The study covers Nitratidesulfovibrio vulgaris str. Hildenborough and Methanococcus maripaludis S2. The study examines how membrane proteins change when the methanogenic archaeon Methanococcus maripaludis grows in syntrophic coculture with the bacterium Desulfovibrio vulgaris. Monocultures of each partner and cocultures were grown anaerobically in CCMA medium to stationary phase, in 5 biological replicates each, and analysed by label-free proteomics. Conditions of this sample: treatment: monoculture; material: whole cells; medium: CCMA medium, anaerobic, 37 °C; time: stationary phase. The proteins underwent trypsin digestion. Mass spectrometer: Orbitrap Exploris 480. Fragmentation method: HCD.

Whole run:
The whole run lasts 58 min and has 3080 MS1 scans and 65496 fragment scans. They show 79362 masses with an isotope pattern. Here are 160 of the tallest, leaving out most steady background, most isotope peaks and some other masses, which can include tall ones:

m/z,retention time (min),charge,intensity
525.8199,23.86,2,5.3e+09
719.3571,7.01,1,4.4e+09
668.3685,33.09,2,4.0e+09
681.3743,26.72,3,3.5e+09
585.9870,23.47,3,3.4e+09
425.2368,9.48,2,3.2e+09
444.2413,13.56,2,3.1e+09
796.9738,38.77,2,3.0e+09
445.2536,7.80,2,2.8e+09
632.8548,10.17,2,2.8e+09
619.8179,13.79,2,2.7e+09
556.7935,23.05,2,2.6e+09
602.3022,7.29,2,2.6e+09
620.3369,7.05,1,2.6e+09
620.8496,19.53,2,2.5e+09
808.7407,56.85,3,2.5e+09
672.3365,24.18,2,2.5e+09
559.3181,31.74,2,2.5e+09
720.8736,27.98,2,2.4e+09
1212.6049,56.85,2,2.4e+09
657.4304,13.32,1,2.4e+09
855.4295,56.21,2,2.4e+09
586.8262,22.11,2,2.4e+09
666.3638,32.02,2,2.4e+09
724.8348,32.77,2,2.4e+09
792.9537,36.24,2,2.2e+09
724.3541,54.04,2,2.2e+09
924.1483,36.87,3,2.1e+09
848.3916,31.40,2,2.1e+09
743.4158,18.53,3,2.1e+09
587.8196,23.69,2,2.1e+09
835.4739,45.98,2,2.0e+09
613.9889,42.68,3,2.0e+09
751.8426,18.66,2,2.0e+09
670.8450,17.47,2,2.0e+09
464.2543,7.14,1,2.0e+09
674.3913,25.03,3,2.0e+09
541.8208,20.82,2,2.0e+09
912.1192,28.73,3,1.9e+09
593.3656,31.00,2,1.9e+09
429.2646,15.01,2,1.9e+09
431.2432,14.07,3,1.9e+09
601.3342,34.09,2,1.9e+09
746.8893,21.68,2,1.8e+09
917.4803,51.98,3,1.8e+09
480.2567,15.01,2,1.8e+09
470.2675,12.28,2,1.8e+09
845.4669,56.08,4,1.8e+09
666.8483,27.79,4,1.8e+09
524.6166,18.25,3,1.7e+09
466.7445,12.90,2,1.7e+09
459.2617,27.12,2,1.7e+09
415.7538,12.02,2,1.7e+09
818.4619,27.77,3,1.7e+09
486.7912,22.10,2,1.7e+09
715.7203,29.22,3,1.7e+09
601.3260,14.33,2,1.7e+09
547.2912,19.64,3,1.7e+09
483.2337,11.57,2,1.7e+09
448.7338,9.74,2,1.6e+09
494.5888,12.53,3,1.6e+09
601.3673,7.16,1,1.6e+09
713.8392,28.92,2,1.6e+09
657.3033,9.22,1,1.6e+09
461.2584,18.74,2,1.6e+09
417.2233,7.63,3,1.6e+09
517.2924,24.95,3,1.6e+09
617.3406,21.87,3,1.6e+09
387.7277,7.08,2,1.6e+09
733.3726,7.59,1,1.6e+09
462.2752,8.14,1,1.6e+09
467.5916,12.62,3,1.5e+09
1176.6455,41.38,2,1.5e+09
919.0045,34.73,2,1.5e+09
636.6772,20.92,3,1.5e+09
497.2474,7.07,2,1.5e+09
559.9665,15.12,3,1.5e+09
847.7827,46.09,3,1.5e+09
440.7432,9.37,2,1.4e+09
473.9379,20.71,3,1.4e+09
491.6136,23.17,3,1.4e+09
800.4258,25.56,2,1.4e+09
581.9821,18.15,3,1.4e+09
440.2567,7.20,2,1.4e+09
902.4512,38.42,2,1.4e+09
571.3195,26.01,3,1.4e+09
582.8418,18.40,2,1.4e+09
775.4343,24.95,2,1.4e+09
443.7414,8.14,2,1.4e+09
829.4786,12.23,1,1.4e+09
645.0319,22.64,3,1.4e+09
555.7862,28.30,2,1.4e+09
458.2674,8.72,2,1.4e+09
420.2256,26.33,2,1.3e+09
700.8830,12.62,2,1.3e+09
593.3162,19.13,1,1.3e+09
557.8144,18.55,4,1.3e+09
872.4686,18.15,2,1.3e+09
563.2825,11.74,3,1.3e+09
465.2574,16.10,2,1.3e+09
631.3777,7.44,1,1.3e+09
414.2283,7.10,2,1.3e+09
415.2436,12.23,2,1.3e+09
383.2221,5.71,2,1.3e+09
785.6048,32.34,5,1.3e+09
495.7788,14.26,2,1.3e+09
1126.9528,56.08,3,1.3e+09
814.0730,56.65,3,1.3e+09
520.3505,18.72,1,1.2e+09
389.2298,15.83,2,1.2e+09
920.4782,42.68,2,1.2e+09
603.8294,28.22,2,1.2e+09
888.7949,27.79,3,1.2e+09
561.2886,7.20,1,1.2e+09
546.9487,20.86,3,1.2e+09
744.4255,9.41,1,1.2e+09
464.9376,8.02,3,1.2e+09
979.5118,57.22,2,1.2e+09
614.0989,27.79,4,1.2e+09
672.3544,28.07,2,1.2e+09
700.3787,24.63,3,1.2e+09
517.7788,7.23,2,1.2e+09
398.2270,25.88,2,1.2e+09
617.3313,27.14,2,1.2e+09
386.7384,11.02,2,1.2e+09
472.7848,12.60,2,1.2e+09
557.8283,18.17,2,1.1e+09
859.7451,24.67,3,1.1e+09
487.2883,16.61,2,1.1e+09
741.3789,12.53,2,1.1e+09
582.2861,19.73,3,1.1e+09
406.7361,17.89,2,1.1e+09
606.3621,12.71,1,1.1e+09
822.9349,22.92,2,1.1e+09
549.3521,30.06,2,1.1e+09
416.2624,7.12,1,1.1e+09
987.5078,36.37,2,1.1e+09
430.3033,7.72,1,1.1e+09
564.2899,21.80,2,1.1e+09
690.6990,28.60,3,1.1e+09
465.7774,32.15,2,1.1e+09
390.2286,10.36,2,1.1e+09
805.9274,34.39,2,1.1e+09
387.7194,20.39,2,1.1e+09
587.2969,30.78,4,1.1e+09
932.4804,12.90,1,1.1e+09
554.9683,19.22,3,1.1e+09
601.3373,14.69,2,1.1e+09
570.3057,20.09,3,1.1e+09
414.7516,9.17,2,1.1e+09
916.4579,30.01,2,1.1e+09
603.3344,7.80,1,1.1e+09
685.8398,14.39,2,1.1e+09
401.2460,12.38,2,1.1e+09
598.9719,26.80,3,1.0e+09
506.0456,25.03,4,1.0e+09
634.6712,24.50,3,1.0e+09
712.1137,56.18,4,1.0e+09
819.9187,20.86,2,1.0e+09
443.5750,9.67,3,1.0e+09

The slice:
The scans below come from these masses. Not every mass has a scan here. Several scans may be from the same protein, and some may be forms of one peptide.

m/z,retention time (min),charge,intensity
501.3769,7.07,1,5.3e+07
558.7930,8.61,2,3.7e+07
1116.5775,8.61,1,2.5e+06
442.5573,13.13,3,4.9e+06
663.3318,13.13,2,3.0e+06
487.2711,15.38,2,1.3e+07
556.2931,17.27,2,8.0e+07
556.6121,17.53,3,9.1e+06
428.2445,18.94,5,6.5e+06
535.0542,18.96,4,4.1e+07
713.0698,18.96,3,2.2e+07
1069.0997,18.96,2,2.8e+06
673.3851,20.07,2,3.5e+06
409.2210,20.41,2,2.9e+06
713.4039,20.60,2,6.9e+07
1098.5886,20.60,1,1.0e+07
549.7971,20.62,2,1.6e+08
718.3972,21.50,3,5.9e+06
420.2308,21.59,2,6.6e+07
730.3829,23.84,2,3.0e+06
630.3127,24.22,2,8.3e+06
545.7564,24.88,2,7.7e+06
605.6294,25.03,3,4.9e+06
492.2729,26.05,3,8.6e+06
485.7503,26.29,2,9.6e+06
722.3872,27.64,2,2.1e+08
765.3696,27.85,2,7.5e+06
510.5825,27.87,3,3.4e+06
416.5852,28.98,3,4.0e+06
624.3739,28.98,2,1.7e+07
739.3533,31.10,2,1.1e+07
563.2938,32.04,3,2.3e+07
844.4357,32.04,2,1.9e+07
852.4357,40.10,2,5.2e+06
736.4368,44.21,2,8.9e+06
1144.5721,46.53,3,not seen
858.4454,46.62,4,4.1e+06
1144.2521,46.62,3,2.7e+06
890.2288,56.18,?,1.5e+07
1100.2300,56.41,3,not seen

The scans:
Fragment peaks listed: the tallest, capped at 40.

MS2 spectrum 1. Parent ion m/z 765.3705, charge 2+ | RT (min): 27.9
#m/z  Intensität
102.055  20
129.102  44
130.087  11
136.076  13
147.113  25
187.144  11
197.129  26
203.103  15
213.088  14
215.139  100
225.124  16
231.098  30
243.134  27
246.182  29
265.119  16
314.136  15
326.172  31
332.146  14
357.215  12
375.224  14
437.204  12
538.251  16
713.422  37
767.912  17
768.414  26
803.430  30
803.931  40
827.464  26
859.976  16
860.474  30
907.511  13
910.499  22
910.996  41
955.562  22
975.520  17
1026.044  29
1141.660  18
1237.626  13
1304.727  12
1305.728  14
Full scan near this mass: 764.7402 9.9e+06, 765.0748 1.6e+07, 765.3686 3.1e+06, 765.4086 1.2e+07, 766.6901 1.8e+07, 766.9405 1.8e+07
Proposed sequence: EYSNEFGEWIKK - 90%
Identified fragments: 129.102 = y1-H2O, 147.113 = y1, 102.055 = a1, 265.119 = a2, 136.076 = imm(Y), 907.511 = y7, 1237.626 = y10, 130.087 = y1-NH3
Likely co-fragmented peptide: ELTETLATEYSVKNPQIEVK (3+), giving 243.134 = b2, 246.182 = y2, 375.224 = y3, 713.422 = y6, 827.464 = y7, 955.562 = y8, 1141.660 = y10, 1304.727 = y11

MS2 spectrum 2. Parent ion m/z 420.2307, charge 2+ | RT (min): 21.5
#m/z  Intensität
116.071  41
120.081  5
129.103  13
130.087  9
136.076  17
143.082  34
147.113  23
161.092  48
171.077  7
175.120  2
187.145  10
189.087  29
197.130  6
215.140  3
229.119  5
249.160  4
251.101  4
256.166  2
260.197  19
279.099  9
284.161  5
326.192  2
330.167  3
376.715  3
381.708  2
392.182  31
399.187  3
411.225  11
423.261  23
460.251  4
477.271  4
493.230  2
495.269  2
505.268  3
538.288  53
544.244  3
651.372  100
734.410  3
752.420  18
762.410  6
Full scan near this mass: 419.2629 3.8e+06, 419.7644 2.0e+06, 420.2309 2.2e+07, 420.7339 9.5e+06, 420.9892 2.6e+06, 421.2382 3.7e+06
Proposed sequence: STLDYLK - 99%
Identified fragments: 651.372 = y5, 538.288 = y4, 161.092 = a2, 392.182 = internal-LDY, 189.087 = b2, 423.261 = y3, 147.113 = y1, 260.197 = y2, 752.420 = y6, 136.076 = imm(Y), 129.103 = y1-H2O, 411.225 = parent-H2O++, 187.145 = internal-TL-CO, 130.087 = y1-NH3, 279.099 = internal-DY, 171.077 = b2-H2O, 197.130 = internal-TL-H2O, 229.119 = internal-LD, 284.161 = b3-H2O, 251.101 = internal-DY-CO, 376.715 = y6++, 330.167 = internal-TLD, 505.268 = internal-LDYL, 215.140 = internal-TL, 399.187 = b4-H2O, 734.410 = y6-H2O, 326.192 = y5++, 493.230 = internal-TLDY

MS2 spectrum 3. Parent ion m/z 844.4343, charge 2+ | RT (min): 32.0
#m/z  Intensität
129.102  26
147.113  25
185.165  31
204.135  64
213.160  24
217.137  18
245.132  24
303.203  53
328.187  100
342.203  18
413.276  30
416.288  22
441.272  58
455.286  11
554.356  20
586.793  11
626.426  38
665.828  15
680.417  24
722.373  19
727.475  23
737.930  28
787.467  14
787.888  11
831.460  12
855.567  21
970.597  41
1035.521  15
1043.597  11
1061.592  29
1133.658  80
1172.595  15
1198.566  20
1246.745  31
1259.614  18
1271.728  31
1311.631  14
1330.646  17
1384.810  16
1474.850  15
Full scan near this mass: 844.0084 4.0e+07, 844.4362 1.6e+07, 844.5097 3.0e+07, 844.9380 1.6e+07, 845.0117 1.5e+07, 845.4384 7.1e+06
Proposed sequence: IMIASHMDEIGLMVK - 99%
Identified fragments: 129.102 = y1-H2O, 147.113 = y1, 245.132 = b2, 1198.566 = b11, 722.373 = y13++, 217.137 = a2, 1259.614 = y11, 1330.646 = y12, 1172.595 = y10, 665.828 = y12++, 1035.521 = y9, 1311.631 = b12, 787.888 = y14++, 586.793 = y10++
Likely co-fragmented peptide: IVDLLYDKTPIIVGK (2+), giving 204.135 = y2, 213.160 = b2, 303.203 = y3, 328.187 = b3, 416.288 = y4, 441.272 = b4, 554.356 = b5, 626.426 = y6, 727.475 = y7, 855.567 = y8, 970.597 = y9, 1061.592 = b9, 1133.658 = y10, 1246.745 = y11, 1271.728 = b11, 1384.810 = b12, 1474.850 = y13

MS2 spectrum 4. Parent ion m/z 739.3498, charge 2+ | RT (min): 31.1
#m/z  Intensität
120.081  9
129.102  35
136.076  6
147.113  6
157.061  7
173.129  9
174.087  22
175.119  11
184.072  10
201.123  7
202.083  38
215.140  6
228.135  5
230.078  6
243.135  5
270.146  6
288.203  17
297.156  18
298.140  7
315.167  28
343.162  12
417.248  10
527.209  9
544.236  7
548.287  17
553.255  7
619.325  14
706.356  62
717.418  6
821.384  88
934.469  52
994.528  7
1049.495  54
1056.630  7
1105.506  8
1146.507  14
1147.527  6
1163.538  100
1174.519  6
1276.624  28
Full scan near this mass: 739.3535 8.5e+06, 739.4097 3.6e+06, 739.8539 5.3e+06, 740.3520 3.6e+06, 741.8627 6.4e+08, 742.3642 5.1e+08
Proposed sequence: NSLNDLDSAMELR - 90%
Identified fragments: 1163.538 = y10, 821.384 = y7, 706.356 = y6, 1049.495 = y9, 934.469 = y8, 202.083 = b2, 1276.624 = y11, 315.167 = b3, 174.087 = a2, 297.156 = b3-H2O, 288.203 = y2, 548.287 = y4, 619.325 = y5, 1146.507 = y10-NH3, 343.162 = internal-LND, 175.119 = y1, 184.072 = b2-H2O, 417.248 = y3, 173.129 = internal-SL-CO, 527.209 = b5-NH3, 298.140 = b3-NH3, 201.123 = internal-SL, 544.236 = b5, 215.140 = internal-EL-CO, 230.078 = internal-ND, 243.135 = internal-EL, 228.135 = internal-LN

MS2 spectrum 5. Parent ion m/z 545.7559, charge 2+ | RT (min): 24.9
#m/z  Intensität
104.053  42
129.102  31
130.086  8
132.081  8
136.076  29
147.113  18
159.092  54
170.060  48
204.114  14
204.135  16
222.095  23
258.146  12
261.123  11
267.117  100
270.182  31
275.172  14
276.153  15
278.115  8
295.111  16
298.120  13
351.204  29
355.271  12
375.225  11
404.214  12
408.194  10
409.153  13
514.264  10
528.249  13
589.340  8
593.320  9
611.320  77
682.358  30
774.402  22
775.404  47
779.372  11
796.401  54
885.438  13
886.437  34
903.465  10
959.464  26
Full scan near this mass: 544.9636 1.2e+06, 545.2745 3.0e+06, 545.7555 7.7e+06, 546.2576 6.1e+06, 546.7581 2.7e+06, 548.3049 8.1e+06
Proposed sequence: MYNAPYFGK - 99%
Identified fragments: 267.117 = a2, 611.320 = y5, 796.401 = y7, 104.053 = imm(M), 129.102 = y1-H2O, 682.358 = y6, 351.204 = y3, 136.076 = imm(Y), 959.464 = y8, 147.113 = y1, 204.135 = y2, 295.111 = b2, 409.153 = b3, 261.123 = internal-PY, 779.372 = y7-NH3, 514.264 = y4, 408.194 = internal-PYF, 278.115 = internal-YN, 130.086 = y1-NH3

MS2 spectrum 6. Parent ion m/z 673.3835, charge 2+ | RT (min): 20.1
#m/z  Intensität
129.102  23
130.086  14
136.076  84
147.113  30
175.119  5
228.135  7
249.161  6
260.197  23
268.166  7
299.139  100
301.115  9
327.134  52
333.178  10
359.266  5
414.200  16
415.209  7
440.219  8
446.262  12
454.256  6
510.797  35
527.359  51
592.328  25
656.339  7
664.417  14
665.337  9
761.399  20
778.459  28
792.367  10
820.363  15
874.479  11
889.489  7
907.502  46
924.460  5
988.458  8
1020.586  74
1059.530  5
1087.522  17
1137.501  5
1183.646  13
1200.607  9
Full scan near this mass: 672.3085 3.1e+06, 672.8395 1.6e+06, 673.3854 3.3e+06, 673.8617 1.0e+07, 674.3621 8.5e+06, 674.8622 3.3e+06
Proposed sequence: EIKEITDEKLK - 35% / FPIRTTPEGSIK - 20% / other - 45%
The evidence is split between these peptides.
Identified fragments, assuming the first: 147.113 = y1, 129.102 = y1-H2O, 260.197 = y2, 130.086 = y1-NH3

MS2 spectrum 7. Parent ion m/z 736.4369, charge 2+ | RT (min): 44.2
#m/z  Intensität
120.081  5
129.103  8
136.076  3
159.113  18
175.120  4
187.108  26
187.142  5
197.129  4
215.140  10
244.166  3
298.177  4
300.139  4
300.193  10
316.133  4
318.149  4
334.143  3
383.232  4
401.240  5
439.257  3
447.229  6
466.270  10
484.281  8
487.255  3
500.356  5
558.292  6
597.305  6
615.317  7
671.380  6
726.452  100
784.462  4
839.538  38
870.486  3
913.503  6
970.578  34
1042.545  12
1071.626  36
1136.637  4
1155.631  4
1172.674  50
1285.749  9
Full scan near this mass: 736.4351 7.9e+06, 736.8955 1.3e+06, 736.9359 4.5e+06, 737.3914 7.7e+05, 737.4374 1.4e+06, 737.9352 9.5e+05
Proposed sequence: SVITTMIPEIVLR - 99%
Identified fragments: 726.452 = y6, 1172.674 = y10, 839.538 = y7, 1071.626 = y9, 970.578 = y8, 187.108 = b2, 159.113 = a2, 215.140 = internal-IT, 300.193 = b3, 1285.749 = y11, 484.281 = b5-H2O, 615.317 = b6-H2O, 447.229 = internal-ITTM, 401.240 = b4, 500.356 = y4, 316.133 = internal-TTM-H2O, 175.120 = y1, 383.232 = b4-H2O, 197.129 = internal-IT-H2O, 334.143 = internal-TTM, 439.257 = internal-PEIV

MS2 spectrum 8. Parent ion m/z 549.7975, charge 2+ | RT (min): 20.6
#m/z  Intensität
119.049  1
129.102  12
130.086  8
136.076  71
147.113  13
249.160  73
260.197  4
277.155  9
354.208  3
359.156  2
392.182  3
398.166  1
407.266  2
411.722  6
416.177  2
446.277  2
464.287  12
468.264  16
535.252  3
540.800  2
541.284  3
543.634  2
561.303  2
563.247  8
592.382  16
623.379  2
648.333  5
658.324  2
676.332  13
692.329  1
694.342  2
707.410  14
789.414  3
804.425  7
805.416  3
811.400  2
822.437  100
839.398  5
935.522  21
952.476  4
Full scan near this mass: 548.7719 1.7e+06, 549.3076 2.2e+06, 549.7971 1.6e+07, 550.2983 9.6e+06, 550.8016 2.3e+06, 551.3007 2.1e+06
Proposed sequence: YIDDKGFLK - 99%
Identified fragments: 822.437 = y7, 249.160 = a2, 136.076 = imm(Y), 935.522 = y8, 592.382 = y5, 468.264 = y8++, 707.410 = y6, 147.113 = y1, 464.287 = y4, 129.102 = y1-H2O, 277.155 = b2, 130.086 = y1-NH3, 804.425 = y7-H2O, 411.722 = y7++, 839.398 = b7, 260.197 = y2, 952.476 = b8, 805.416 = y7-NH3, 354.208 = y6++, 392.182 = b3, 541.284 = parent-NH3++, 446.277 = y4-H2O, 407.266 = y3, 811.400 = a7, 416.177 = internal-DDKG, 359.156 = internal-DDK, 692.329 = b6

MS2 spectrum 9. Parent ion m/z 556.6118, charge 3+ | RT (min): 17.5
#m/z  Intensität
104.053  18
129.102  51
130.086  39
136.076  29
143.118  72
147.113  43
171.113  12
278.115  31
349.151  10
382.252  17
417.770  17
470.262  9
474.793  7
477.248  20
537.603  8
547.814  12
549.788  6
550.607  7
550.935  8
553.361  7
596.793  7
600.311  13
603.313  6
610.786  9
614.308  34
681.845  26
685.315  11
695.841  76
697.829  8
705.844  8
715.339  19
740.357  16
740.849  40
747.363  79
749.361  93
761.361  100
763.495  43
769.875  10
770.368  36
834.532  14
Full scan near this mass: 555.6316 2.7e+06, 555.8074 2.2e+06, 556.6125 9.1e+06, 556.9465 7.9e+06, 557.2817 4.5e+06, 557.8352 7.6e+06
Proposed sequence: GISGREDNIREYMK - 99%
Identified fragments: 761.361 = b13++, 749.361 = y12++, 695.841 = b12++, 143.118 = a2, 129.102 = y1-H2O, 147.113 = y1, 740.849 = y12-NH3++, 130.086 = y1-NH3, 614.308 = b11++, 136.076 = imm(Y), 477.248 = y7++, 715.339 = b7, 104.053 = imm(M), 740.357 = y12-H2O++, 600.311 = b6, 171.113 = b2, 705.844 = y11++, 550.935 = parent-NH3+++, 537.603 = y13+++, 550.607 = parent-H2O+++, 549.788 = b10++

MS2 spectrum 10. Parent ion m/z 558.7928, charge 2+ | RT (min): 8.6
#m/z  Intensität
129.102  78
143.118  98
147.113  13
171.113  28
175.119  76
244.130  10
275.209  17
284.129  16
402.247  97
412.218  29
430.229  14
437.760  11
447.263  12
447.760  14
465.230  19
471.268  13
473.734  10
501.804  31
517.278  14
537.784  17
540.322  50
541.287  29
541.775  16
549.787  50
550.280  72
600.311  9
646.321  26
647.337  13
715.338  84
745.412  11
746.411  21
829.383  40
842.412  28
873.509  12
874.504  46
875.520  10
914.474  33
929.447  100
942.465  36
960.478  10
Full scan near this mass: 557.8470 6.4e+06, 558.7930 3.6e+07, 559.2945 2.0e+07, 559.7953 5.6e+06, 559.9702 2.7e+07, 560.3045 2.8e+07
Relative to scan 9, this peptide measures about 551.24 Da lighter. Shared peaks include that scan's b2, b6 and b7. Shifted by that mass, divided by the ion's charge: scan 9's y12++ to 473.734 (y8++ here).
Proposed sequence: GISGREDNIR - 99%
Identified fragments: 929.447 = y8-NH3, 143.118 = a2, 402.247 = y3, 715.338 = b7, 175.119 = y1, 550.280 = parent-NH3++, 549.787 = parent-H2O++, 829.383 = b8, 942.465 = b9, 914.474 = a9, 842.412 = y7-NH3, 171.113 = b2, 646.321 = y5, 465.230 = y8-NH3++, 517.278 = y4, 471.268 = b5, 473.734 = y8++, 600.311 = b6

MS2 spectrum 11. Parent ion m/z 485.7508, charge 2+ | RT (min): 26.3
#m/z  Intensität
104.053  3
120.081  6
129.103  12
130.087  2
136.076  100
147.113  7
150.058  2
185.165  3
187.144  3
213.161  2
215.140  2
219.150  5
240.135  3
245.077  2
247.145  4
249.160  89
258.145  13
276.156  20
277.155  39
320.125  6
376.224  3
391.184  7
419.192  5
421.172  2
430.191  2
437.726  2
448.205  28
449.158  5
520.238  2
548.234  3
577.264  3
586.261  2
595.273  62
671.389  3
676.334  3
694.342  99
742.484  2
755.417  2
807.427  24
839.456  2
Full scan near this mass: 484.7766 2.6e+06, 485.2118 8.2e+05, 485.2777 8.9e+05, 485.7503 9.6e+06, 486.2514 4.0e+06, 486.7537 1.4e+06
Proposed sequence: MSTLDYLK - 95%
Identified fragments: 136.076 = imm(Y), 129.103 = y1-H2O, 147.113 = y1, 320.125 = b3, 548.234 = b5, 104.053 = imm(M), 130.087 = y1-NH3, 839.456 = y7

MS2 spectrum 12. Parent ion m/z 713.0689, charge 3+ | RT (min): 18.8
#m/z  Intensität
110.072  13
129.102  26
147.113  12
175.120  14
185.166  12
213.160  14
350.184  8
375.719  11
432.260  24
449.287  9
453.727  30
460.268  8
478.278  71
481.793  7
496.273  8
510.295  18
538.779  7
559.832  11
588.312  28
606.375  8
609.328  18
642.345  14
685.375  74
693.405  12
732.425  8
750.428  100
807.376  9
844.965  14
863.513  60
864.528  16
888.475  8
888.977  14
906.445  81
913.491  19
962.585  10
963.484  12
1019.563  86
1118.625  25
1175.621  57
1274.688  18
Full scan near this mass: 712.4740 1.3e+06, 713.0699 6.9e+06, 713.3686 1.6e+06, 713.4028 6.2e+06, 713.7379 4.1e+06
Proposed sequence: VIVHGNNGDIVGVLGSKPPHK - 98%
Identified fragments: 750.428 = y7, 1019.563 = y20++, 906.445 = b9, 478.278 = y4, 863.513 = y8, 1175.621 = b12, 453.727 = b9++, 588.312 = b12++, 129.102 = y1-H2O, 432.260 = y8++, 913.491 = y18++, 609.328 = y18+++, 1274.688 = b13, 844.965 = y17++, 213.160 = b2, 110.072 = imm(H), 693.405 = y6, 185.166 = a2, 147.113 = y1, 375.719 = y7++, 559.832 = y11++, 962.585 = y9, 449.287 = b4, 732.425 = y7-H2O, 460.268 = y4-H2O, 606.375 = y5, 481.793 = y9++

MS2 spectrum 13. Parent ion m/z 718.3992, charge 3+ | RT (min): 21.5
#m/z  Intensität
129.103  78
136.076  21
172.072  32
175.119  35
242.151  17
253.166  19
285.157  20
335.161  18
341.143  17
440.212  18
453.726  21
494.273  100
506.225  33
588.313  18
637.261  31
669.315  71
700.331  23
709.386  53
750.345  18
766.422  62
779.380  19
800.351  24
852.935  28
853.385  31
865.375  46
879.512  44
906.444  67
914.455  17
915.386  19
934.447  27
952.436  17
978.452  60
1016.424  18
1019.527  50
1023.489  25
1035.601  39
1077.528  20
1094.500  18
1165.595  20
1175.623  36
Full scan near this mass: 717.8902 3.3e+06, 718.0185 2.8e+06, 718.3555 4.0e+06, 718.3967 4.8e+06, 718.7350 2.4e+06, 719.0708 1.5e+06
Proposed sequence: VIVHGNNGDIVGVLGSKPPH(ox)K - 30% / VIVHGNNGDIVGVLGSKP(ox)PHK - 5% / VIVHGNNGDIVGVLGSKPP(ox)HK - 5% / other - 60%
Localization is not certain.
Identified fragments, assuming the first: 494.273 = y4, 129.103 = y1-H2O, 906.444 = b9, 766.422 = y7, 1019.527 = b10, 879.512 = y8, 1035.601 = y10, 1175.623 = b12, 453.726 = b9++, 588.313 = b12++

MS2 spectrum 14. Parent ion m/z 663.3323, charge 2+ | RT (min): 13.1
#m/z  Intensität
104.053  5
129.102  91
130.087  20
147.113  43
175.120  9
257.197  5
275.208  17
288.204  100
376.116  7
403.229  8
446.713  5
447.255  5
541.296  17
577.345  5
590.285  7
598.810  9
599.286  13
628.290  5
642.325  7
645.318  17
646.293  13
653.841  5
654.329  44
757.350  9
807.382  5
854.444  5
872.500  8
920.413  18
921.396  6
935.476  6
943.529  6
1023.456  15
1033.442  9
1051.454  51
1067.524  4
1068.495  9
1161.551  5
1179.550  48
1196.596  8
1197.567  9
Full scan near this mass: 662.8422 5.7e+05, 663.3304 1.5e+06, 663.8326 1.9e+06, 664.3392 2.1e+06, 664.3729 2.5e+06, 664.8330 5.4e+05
Proposed sequence: EDNIREYMKK - 99%
Identified fragments: 129.102 = y1-H2O, 1051.454 = b8, 1179.550 = b9, 654.329 = parent-H2O++, 147.113 = y1, 130.087 = y1-NH3, 920.413 = b7, 541.296 = y8++, 275.208 = y2, 1023.456 = a8, 1033.442 = b8-H2O, 757.350 = b6, 598.810 = y9++, 257.197 = y2-H2O, 104.053 = imm(M)

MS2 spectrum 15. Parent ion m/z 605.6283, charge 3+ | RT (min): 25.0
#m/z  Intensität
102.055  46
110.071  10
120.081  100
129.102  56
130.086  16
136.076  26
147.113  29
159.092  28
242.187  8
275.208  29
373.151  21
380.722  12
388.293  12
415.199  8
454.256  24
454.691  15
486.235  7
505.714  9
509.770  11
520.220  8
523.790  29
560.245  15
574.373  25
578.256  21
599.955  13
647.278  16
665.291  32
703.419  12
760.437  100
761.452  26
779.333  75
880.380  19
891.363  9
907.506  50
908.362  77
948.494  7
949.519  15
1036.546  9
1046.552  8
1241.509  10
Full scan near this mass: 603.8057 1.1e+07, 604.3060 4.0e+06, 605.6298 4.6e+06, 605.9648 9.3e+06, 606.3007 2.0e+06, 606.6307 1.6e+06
Proposed sequence: EREYSNEFGEWIKK - 99%
Identified fragments: 120.081 = imm(F), 760.437 = y6, 779.333 = b6, 129.102 = y1-H2O, 907.506 = y7, 102.055 = a1, 665.291 = b5, 147.113 = y1, 275.208 = y2, 159.092 = imm(W), 136.076 = imm(Y), 574.373 = y4, 454.256 = y7++, 373.151 = internal-GEW, 578.256 = b4, 130.086 = y1-NH3, 647.278 = b5-H2O, 560.245 = b4-H2O, 454.691 = b7++, 599.955 = parent-NH3+++, 388.293 = y3, 380.722 = y6++, 703.419 = y5, 509.770 = y8-H2O++, 1241.509 = b10, 1036.546 = y8, 242.187 = internal-IK, 520.220 = internal-FGEW, 486.235 = internal-GEWI

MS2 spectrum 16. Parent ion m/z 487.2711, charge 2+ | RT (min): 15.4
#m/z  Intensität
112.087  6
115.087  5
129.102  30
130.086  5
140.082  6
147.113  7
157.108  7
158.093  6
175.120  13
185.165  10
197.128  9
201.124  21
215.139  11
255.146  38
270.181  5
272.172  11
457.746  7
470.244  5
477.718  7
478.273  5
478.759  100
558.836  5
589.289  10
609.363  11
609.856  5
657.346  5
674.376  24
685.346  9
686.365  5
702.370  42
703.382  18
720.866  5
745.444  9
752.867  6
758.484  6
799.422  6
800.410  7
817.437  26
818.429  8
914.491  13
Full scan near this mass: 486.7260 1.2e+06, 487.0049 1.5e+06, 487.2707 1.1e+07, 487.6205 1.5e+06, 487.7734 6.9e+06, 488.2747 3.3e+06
Proposed sequence: RNNFGLPR - 99%
Identified fragments: 478.759 = parent-NH3++, 702.370 = b6, 255.146 = y2-NH3, 817.437 = y7, 674.376 = a6, 703.382 = y6, 175.120 = y1, 272.172 = y2, 589.289 = b5, 685.346 = b6-NH3, 157.108 = y1-H2O, 800.410 = y7-NH3, 799.422 = b7, 112.087 = imm(R-NH3), 158.093 = y1-NH3, 478.273 = parent-H2O++, 686.365 = y6-NH3

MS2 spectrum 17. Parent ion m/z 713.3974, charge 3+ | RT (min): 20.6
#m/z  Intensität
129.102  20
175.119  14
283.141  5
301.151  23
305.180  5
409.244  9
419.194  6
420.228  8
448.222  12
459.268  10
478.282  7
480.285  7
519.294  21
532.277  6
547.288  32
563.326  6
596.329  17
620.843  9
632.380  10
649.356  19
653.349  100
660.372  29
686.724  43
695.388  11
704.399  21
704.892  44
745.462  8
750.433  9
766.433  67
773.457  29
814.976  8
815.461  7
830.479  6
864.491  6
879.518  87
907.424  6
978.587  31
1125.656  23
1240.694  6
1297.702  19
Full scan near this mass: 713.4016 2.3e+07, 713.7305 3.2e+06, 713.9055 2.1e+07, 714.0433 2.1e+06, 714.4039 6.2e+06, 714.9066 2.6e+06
Proposed sequence: VIVHGNN(deam)GDIVGVLGSKPPHK - 45% / VIVHGN(deam)NGDIVGVLGSKPPHK - 10% / NVSVTLNIDYPRIIDHLR - 5% / other - 40%
Identified fragments, assuming the first: 129.102 = y1-H2O, 750.433 = y7, 478.282 = y4, 907.424 = b9

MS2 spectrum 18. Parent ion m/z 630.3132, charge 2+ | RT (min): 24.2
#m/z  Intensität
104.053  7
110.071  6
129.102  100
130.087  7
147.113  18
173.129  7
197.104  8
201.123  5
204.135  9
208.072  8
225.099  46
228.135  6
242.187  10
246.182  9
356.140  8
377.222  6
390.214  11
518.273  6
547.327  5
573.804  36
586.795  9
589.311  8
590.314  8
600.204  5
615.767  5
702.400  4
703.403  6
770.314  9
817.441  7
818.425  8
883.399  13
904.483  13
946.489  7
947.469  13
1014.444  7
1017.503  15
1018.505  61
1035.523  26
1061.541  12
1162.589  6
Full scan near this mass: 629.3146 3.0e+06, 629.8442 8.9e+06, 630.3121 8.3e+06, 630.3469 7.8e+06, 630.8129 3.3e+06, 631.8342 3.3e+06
Relative to scan 3, this peptide measures about 428.24 Da lighter. Shared peaks include that scan's y1, y9 and y10++. Moved by the same mass: scan 3's b11 to 770.314 (b7 here), b12 to 883.399 (b8 here).
Proposed sequence: SHMDEIGLMVK - 99%
Identified fragments: 129.102 = y1-H2O, 1018.505 = y9-NH3, 225.099 = b2, 1035.523 = y9, 147.113 = y1, 883.399 = b8, 904.483 = y8, 586.795 = y10++, 770.314 = b7, 246.182 = y2, 356.140 = b3, 197.104 = a2, 130.087 = y1-NH3, 104.053 = imm(M), 1014.444 = b9, 110.071 = imm(H), 377.222 = y3, 547.327 = y5, 600.204 = b5

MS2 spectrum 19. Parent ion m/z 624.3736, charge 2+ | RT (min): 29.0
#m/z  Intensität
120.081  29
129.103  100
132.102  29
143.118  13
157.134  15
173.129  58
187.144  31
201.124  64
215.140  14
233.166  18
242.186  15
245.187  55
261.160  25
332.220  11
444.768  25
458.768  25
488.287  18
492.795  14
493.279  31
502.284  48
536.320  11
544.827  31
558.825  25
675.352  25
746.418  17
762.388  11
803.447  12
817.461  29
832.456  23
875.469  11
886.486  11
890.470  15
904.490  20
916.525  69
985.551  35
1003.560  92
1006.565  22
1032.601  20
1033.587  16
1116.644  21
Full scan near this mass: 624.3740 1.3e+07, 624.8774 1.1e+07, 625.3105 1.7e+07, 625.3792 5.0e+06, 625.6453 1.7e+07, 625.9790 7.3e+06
Proposed sequence: IKNKFDAVSLL - 99%
Identified fragments: 1003.560 = b9, 916.525 = b8, 201.124 = internal-SL, 173.129 = internal-SL-CO, 245.187 = y2, 502.284 = b9++, 985.551 = b9-H2O, 493.279 = b9-H2O++, 132.102 = y1, 817.461 = b7, 120.081 = imm(F), 458.768 = b8++, 558.825 = b10++, 1006.565 = y9, 1116.644 = b10, 746.418 = b6, 242.186 = b2, 332.220 = y3

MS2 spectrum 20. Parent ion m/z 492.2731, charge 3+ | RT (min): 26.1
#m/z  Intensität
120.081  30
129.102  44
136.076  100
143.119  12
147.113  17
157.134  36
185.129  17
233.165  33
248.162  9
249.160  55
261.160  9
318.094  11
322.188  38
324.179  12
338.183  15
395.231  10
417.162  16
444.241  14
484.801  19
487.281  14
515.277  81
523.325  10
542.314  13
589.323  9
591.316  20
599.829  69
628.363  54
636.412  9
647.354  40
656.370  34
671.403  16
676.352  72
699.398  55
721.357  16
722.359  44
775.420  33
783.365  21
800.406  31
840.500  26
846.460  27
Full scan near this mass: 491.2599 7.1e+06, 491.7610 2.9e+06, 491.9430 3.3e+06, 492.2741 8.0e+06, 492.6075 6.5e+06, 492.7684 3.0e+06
Against scan 8, the neutral mass is about 376.22 Da heavier. Shared peaks include that scan's y1. Shifted by that mass, divided by the ion's charge: that scan's y2 to 636.412 (y5 here), y4 to 840.500 (y7 here), y6++ to 542.314 (y9++ here), y7++ to 599.829 (y10++ here), y8++ to 656.370 (y11++ here).
Proposed sequence: YIDDKGFLKFTK - 99%
Identified fragments: 136.076 = imm(Y), 599.829 = y10++, 249.160 = a2, 129.102 = y1-H2O, 656.370 = y11++, 120.081 = imm(F), 840.500 = y7, 591.316 = y10-NH3++, 484.801 = y8++, 147.113 = y1, 542.314 = y9++, 395.231 = y3, 523.325 = y4, 248.162 = y2, 636.412 = y5

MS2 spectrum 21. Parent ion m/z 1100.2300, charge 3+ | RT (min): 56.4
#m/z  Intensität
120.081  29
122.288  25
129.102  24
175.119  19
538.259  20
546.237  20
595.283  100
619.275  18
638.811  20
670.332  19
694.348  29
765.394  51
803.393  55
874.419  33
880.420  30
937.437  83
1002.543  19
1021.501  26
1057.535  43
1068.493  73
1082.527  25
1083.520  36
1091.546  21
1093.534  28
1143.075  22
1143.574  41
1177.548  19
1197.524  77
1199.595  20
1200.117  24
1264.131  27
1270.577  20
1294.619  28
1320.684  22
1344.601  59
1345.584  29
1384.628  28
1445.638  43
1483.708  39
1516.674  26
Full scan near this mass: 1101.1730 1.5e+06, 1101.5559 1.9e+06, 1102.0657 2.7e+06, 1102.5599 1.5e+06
Proposed sequence: LTESDIIEIVDTVDDLSFEDTQKLGSIFR - 90%
Identified fragments: 1143.574 = y20++ 13C, 120.081 = imm(F), 1093.534 = y19++, 1264.131 = y22++, 1143.075 = y20++, 1320.684 = y23++, 1199.595 = y21++, 546.237 = b5, 175.119 = y1
Likely co-fragmented peptide: KNMMNAIAFSSVMEQTATFEMGDAVGSFER (3+), giving 538.259 = y4, 595.283 = y5, 694.348 = y6, 765.394 = y7, 803.393 = b7, 880.420 = y8, 937.437 = y9, 1021.501 = b9, 1197.524 = y11, 1445.638 = y13, 1516.674 = y14

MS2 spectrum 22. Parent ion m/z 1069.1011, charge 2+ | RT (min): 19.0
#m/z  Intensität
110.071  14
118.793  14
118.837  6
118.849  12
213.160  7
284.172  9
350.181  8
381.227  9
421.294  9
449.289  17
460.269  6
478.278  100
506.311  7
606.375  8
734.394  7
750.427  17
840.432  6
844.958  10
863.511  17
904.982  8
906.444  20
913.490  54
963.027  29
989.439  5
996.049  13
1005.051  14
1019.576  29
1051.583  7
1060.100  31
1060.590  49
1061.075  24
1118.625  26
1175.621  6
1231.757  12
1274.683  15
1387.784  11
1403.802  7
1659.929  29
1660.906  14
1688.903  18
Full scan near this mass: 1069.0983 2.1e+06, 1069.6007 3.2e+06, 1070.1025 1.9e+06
Same neutral mass as scan 12, in a different charge state and at about the same time. Shared peaks include that scan's b13, y4, y5, y7, y8, y17++, y18++ and y20++.
Proposed sequence: VIVHGNNGDIVGVLGSKPPHK - 99%
Identified fragments: 478.278 = y4, 913.490 = y18++, 1060.590 = parent-NH3++, 1060.100 = parent-H2O++, 963.027 = y19++, 1019.576 = y20++, 1659.929 = b17, 906.444 = b9, 1688.903 = y17, 863.511 = y8, 449.289 = b4, 750.427 = y7, 1274.683 = b13, 110.071 = imm(H), 996.049 = b20++, 1231.757 = y12, 1387.784 = b14, 844.958 = y17++, 381.227 = y3, 284.172 = y2, 421.294 = a4, 904.982 = y18-NH3++, 606.375 = y5, 734.394 = b7, 213.160 = b2, 1403.802 = y14, 506.311 = b5, 460.269 = y4-H2O, 1175.621 = b12

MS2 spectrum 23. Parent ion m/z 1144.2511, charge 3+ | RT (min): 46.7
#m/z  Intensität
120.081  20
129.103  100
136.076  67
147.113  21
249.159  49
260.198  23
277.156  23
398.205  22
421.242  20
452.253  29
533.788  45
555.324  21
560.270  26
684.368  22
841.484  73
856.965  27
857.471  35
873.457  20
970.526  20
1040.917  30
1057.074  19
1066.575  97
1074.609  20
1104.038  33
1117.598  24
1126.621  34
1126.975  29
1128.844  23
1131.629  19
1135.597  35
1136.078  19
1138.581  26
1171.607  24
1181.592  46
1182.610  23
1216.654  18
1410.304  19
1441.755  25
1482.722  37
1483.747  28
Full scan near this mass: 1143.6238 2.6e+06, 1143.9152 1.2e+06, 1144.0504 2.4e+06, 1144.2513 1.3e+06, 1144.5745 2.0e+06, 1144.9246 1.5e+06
Proposed sequence: YISWGIADALKPEELYVSDVDPWVEHATVK - 30% / YLSWGIADALKPEELYVSDVDPWVEHATVK - 30% / other - 40%
These differ only by I and L, which have the same mass.
Identified fragments, assuming the first: 129.103 = y1-H2O, 1066.575 = y9, 136.076 = imm(Y), 249.159 = a2, 1181.592 = y10, 533.788 = y9++, 1482.722 = y13, 1138.581 = parent-NH3+++, 277.156 = b2, 684.368 = y6, 147.113 = y1, 555.324 = y5

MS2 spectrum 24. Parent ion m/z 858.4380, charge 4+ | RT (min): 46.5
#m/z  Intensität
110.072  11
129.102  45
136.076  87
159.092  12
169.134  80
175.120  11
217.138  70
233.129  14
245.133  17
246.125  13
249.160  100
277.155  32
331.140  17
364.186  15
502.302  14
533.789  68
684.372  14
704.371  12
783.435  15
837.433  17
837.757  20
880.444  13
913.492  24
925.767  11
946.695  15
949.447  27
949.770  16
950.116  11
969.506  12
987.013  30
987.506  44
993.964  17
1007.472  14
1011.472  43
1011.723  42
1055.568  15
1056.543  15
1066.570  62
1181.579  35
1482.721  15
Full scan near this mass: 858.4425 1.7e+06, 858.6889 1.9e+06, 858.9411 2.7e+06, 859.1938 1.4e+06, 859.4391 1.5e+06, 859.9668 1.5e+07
Proposed sequence: YISWGIADALKPEELYVSDVDPWVEHATVK - 45% / YLSWGIADALKPEELYVSDVDPWVEHATVK - 45%
These differ only by I and L, which have the same mass.
Identified fragments, assuming the first: 249.160 = a2, 136.076 = imm(Y), 533.789 = y9++, 1066.570 = y9, 129.102 = y1-H2O, 1181.579 = y10, 277.155 = b2, 331.140 = internal-SWG, 783.435 = y7, 1482.721 = y13, 364.186 = b3, 684.372 = y6, 969.506 = y8, 159.092 = imm(W), 110.072 = imm(H)

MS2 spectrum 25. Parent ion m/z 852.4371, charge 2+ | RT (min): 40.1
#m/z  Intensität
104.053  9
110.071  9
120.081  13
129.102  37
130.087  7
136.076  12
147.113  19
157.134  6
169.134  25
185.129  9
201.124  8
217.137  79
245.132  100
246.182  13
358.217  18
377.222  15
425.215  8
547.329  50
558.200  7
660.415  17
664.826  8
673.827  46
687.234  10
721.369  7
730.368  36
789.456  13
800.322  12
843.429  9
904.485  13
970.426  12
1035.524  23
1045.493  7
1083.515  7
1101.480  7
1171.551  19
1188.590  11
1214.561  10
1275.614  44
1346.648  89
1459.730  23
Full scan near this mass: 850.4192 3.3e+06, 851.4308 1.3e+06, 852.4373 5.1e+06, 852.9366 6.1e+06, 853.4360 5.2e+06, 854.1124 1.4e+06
Against scan 3, this peptide measures about 16.01 Da heavier. The peaks in common include that scan's b2 and y1. Moved by the same mass, divided by the ion's charge: that scan's b11 to 1214.561, y11 to 1275.614, y12 to 1346.648, y12++ to 673.827, y13++ to 730.368.
Proposed sequence: IMIASHM(ox)DEIGLMVK - 98%
Identified fragments: 245.132 = b2, 1346.648 = y12, 217.137 = a2, 547.329 = y5, 673.827 = y12++, 1275.614 = y11, 129.102 = y1-H2O, 730.368 = y13++, 1459.730 = y13, 1171.551 = y10-NH3, 147.113 = y1, 358.217 = b3, 660.415 = y6, 377.222 = y3, 246.182 = y2, 904.485 = y8, 789.456 = y7, 1214.561 = b11, 843.429 = parent-H2O++, 104.053 = imm(M), 110.071 = imm(H), 185.129 = internal-IA, 664.826 = y12-H2O++, 721.369 = y13-H2O++, 130.087 = y1-NH3, 157.134 = internal-IA-CO

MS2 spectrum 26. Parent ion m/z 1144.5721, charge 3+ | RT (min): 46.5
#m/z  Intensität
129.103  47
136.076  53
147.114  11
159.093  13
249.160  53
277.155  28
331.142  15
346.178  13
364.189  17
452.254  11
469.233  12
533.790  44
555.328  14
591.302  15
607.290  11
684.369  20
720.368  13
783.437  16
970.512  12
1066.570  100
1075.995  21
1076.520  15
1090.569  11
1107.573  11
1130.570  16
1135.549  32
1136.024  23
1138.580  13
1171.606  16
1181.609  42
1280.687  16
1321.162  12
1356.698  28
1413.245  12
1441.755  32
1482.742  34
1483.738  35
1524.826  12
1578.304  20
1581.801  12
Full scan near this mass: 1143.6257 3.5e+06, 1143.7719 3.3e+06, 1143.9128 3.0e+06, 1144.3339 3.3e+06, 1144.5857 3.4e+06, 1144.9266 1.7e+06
Proposed sequence: YISWGIADALKPEELYVSDVDPWVEHATVK with an M+1 precursor - 45% / YLSWGIADALKPEELYVSDVDPWVEHATVK with an M+1 precursor - 45%
These differ only by I and L, which have the same mass.
Identified fragments, assuming the first: 1066.570 = y9, 249.160 = a2, 136.076 = imm(Y), 129.103 = y1-H2O, 533.790 = y9++, 1181.609 = y10, 1483.738 = y13 13C, 1482.742 = y13, 277.155 = b2, 684.369 = y6, 364.189 = b3, 783.437 = y7, 1280.687 = y11, 591.302 = y10++, 331.142 = internal-SWG, 555.328 = y5, 159.093 = imm(W), 346.178 = b3-H2O, 720.368 = b6, 1138.580 = parent-NH3+++, 469.233 = internal-PEEL, 1581.801 = y14, 1090.569 = b10, 147.114 = y1, 607.290 = b5

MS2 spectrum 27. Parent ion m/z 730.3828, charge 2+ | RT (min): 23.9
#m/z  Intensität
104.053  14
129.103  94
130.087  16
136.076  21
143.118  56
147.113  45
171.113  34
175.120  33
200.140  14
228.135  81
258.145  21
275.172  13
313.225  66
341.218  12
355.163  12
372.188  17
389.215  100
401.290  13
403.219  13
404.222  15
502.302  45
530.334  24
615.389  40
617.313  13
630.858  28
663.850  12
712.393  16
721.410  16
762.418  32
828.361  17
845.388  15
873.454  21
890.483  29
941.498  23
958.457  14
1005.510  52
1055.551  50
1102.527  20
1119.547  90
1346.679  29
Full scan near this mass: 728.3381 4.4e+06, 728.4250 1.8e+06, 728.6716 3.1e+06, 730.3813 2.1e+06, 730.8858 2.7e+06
Proposed sequence: IGGINDQM(ox)LLNQK - 99%
Identified fragments: 389.215 = y3, 129.103 = y1-H2O, 1119.547 = y9, 228.135 = b3, 313.225 = a4, 143.118 = a2, 1005.510 = y8, 1055.551 = y9-CH4SO, 147.113 = y1, 502.302 = y4, 615.389 = y5, 171.113 = b2, 762.418 = y6, 1346.679 = y12, 890.483 = y7, 258.145 = y2-NH3, 873.454 = y7-NH3, 1102.527 = y9-NH3, 828.361 = b8-NH3, 372.188 = y3-NH3, 130.087 = y1-NH3, 845.388 = b8, 104.053 = imm(M), 958.457 = b9, 200.140 = a3, 275.172 = y2, 341.218 = b4

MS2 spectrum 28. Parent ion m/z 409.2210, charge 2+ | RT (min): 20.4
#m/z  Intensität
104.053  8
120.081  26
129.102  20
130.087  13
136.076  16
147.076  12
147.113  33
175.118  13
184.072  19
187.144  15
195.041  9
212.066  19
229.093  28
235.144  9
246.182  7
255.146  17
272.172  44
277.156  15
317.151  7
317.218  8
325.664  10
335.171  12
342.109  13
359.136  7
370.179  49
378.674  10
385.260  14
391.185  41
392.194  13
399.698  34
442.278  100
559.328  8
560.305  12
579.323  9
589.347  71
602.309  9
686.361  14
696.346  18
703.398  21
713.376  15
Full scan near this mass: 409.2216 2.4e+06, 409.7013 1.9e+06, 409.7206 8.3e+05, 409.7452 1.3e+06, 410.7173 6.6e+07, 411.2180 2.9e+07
Proposed sequence: NNFGLPR - 99%
Identified fragments: 442.278 = y4, 589.347 = y5, 272.172 = y2, 229.093 = b2, 120.081 = imm(F), 212.066 = b2-NH3, 255.146 = y2-NH3, 385.260 = y3, 686.361 = y6-NH3, 175.118 = y1, 359.136 = b3-NH3

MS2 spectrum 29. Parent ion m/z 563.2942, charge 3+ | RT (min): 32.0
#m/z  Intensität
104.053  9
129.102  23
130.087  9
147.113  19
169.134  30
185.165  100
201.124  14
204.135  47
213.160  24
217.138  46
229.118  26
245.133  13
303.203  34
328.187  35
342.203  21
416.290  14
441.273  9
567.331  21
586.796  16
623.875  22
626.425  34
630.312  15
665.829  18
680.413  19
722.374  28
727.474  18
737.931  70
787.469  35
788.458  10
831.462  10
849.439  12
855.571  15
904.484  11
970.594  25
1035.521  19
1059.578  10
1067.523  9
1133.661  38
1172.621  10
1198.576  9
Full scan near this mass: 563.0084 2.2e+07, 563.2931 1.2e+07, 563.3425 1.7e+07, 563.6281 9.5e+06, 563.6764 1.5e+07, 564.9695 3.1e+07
Same neutral mass as scan 3, at another charge and at about the same time. The peaks in common include scan 3's b2, y1, y9, y10++, y12++ and y13++.
Proposed sequence: IMIASHMDEIGLMVK - 99%
Identified fragments: 217.138 = a2, 722.374 = y13++, 129.102 = y1-H2O, 1035.521 = y9, 147.113 = y1, 665.829 = y12++, 586.796 = y10++, 630.312 = y11++, 245.133 = b2, 904.484 = y8, 104.053 = imm(M), 130.087 = y1-NH3
Likely co-fragmented peptide: IVDLLYDKTPIIVGK (3+), giving 204.135 = y2, 213.160 = b2, 303.203 = y3, 328.187 = b3, 416.290 = y4, 441.273 = b4, 626.425 = y6, 727.474 = y7, 855.571 = y8, 970.594 = y9, 1133.661 = y10

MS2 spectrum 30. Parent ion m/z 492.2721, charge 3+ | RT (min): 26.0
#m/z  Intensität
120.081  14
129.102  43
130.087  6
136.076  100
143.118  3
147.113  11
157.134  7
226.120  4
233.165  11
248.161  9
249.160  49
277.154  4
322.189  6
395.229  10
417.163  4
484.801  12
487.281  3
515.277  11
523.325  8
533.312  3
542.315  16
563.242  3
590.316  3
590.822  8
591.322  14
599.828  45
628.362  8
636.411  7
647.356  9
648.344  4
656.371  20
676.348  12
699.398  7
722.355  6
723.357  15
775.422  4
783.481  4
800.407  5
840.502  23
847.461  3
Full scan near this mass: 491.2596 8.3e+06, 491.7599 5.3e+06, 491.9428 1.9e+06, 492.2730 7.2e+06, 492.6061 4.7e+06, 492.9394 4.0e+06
The same precursor as scan 20 and at about the same time. Recurring here: that scan's y3, y4, y5, y7, y8++, y9++, y10++ and y11++.
Proposed sequence: YIDDKGFLKFTK - 99%
Identified fragments: 136.076 = imm(Y), 249.160 = a2, 599.828 = y10++, 129.102 = y1-H2O, 840.502 = y7, 656.371 = y11++, 542.315 = y9++, 120.081 = imm(F), 484.801 = y8++, 147.113 = y1, 395.229 = y3, 248.161 = y2, 523.325 = y4, 590.822 = y10-H2O++, 636.411 = y5, 130.087 = y1-NH3, 277.154 = b2, 783.481 = y6, 533.312 = y9-H2O++

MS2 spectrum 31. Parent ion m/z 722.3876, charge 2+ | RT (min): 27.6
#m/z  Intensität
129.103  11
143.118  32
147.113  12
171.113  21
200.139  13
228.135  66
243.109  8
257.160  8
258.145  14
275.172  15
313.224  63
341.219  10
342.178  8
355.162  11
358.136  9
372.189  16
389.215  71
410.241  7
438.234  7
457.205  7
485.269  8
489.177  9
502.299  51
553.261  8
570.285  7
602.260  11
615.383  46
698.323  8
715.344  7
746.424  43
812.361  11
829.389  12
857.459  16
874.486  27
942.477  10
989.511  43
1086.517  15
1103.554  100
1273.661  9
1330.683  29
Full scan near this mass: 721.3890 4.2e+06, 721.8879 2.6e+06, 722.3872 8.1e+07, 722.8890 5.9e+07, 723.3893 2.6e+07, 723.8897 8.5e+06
Against scan 27, this peptide measures about 15.99 Da lighter. Recurring here: that scan's b2, b3, b4, y1, y2, y3, y4 and y5. Shifted by that mass: scan 27's b8 to 829.389, b9 to 942.477, y6 to 746.424, y7 to 874.486, y8 to 989.511.
Proposed sequence: IGGINDQMLLNQK - 99%
Identified fragments: 1103.554 = y9, 389.215 = y3, 228.135 = b3, 313.224 = a4, 502.299 = y4, 615.383 = y5, 746.424 = y6, 989.511 = y8, 143.118 = a2, 1330.683 = y12, 874.486 = y7, 171.113 = b2, 857.459 = y7-NH3, 372.189 = y3-NH3, 275.172 = y2, 1086.517 = y9-NH3, 258.145 = y2-NH3, 200.139 = a3, 147.113 = y1, 829.389 = b8, 812.361 = b8-NH3, 129.103 = y1-H2O, 942.477 = b9, 341.219 = b4, 1273.661 = y11, 358.136 = internal-NDQ, 489.177 = internal-NDQM, 243.109 = internal-NQ, 342.178 = internal-GGIN, 257.160 = y2-H2O, 553.261 = b6-NH3, 485.269 = y4-NH3, 570.285 = b6, 438.234 = b5-NH3

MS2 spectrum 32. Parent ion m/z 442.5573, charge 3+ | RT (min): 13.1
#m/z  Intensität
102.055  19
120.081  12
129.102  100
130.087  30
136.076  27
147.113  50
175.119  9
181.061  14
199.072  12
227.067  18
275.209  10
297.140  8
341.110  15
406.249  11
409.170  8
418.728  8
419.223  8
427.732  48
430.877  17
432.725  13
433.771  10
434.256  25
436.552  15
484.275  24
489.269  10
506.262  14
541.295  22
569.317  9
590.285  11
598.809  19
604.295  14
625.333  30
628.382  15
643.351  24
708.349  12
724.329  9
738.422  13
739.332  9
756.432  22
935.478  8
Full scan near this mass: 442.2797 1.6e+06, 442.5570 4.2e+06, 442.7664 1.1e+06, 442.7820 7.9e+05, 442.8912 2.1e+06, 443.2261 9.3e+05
Same neutral mass as scan 14, at another charge and at about the same time. Recurring here: scan 14's y1, y2, y8++ and y9++.
Proposed sequence: EDNIREYMKK - 99%
Identified fragments: 129.102 = y1-H2O, 147.113 = y1, 427.732 = y6++, 130.087 = y1-NH3, 136.076 = imm(Y), 484.275 = y7++, 541.295 = y8++, 598.809 = y9++, 102.055 = a1, 227.067 = b2-H2O, 341.110 = b3-H2O, 436.552 = parent-H2O+++, 406.249 = y3, 275.209 = y2, 739.332 = b6-H2O, 569.317 = y4, 419.223 = y6-NH3++, 418.728 = y6-H2O++

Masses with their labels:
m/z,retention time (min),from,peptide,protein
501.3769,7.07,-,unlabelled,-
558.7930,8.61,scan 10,GISGREDNIR,Endoglucanase (Q6LY75)
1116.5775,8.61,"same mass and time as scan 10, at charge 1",GISGREDNIR,Endoglucanase (Q6LY75)
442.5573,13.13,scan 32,EDNIREYMKK,Endoglucanase (Q6LY75)
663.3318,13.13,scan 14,EDNIREYMKK,Endoglucanase (Q6LY75)
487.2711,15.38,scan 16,RNNFGLPR,hmdC
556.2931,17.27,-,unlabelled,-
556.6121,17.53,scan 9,GISGREDNIREYMK,Endoglucanase (Q6LY75)
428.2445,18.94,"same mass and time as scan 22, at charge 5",VIVHGNNGDIVGVLGSKPPHK,Endoglucanase (Q6LY75)
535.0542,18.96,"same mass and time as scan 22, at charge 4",VIVHGNNGDIVGVLGSKPPHK,Endoglucanase (Q6LY75)
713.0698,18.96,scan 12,VIVHGNNGDIVGVLGSKPPHK,Endoglucanase (Q6LY75)
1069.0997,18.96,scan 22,VIVHGNNGDIVGVLGSKPPHK,Endoglucanase (Q6LY75)
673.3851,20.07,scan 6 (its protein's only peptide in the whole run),EIKEITDEKLK (only a guess),"DUF1156 domain-containing protein (A0A8T3VUI2), if the peptide is right (rests on one peptide)"
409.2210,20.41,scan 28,NNFGLPR,hmdC
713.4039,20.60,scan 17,VIVHGNN(deam)GDIVGVLGSKPPHK (only a guess),"Endoglucanase (Q6LY75), if the peptide is right"
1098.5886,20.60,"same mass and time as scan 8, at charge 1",YIDDKGFLK,Endoglucanase (Q6LY75)
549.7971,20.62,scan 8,YIDDKGFLK,Endoglucanase (Q6LY75)
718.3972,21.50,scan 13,VIVHGNNGDIVGVLGSKPPH(ox)K (only a guess),"Endoglucanase (Q6LY75), if the peptide is right"
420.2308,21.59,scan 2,STLDYLK,Endoglucanase (Q6LY75)
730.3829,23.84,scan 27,IGGINDQM(ox)LLNQK,Endoglucanase (Q6LY75)
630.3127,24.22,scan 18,SHMDEIGLMVK,Endoglucanase (Q6LY75)
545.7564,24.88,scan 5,MYNAPYFGK,hmdC
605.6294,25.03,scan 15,EREYSNEFGEWIKK,hmdC
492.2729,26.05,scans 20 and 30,YIDDKGFLKFTK,Endoglucanase (Q6LY75)
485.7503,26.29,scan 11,MSTLDYLK,Endoglucanase (Q6LY75)
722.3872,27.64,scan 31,IGGINDQMLLNQK,Endoglucanase (Q6LY75)
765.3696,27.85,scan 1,EYSNEFGEWIKK,hmdC
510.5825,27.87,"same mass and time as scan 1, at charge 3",EYSNEFGEWIKK,hmdC
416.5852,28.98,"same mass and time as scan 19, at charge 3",IKNKFDAVSLL,hmdC
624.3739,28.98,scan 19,IKNKFDAVSLL,hmdC
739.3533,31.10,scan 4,NSLNDLDSAMELR,hmdC
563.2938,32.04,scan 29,IMIASHMDEIGLMVK,Endoglucanase (Q6LY75)
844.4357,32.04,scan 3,IMIASHMDEIGLMVK,Endoglucanase (Q6LY75)
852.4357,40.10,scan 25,IMIASHM(ox)DEIGLMVK,Endoglucanase (Q6LY75)
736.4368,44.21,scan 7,SVITTMIPEIVLR,hmdC
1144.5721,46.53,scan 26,YISWGIADALKPEELYVSDVDPWVEHATVK with an M+1 precursor (I or L uncertain),hmdC
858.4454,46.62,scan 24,YISWGIADALKPEELYVSDVDPWVEHATVK (I or L uncertain),hmdC
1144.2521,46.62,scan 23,YISWGIADALKPEELYVSDVDPWVEHATVK (only a guess),"hmdC, if the peptide is right"
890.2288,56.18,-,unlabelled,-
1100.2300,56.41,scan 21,LTESDIIEIVDTVDDLSFEDTQKLGSIFR,hmdC

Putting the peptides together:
- Scans 1, 4, 5, 7, 15, 16, 19, 21, 24, 26 and 28: 10 peptides of 5,10-methenyltetrahydromethanopterin hydrogenase cofactor biosynthesis protein HmdC (hmdC, A0A8T3W6Y0). These scans cover residues 7-19, 31-59, 178-191, 333-340, 403-411, 432-461 and 487-510 of its 510 residues. Scan 23 may belong here too.
- Scans 2, 3, 8, 9, 10, 11, 12, 14, 18, 20, 22, 25, 27, 29, 30, 31 and 32: 11 peptides of Endoglucanase (MMP1116, Q6LY75). These scans cover residues 1-8, 15-29 and 57-117 of its 350 residues. Scans 13 and 17 may belong here too.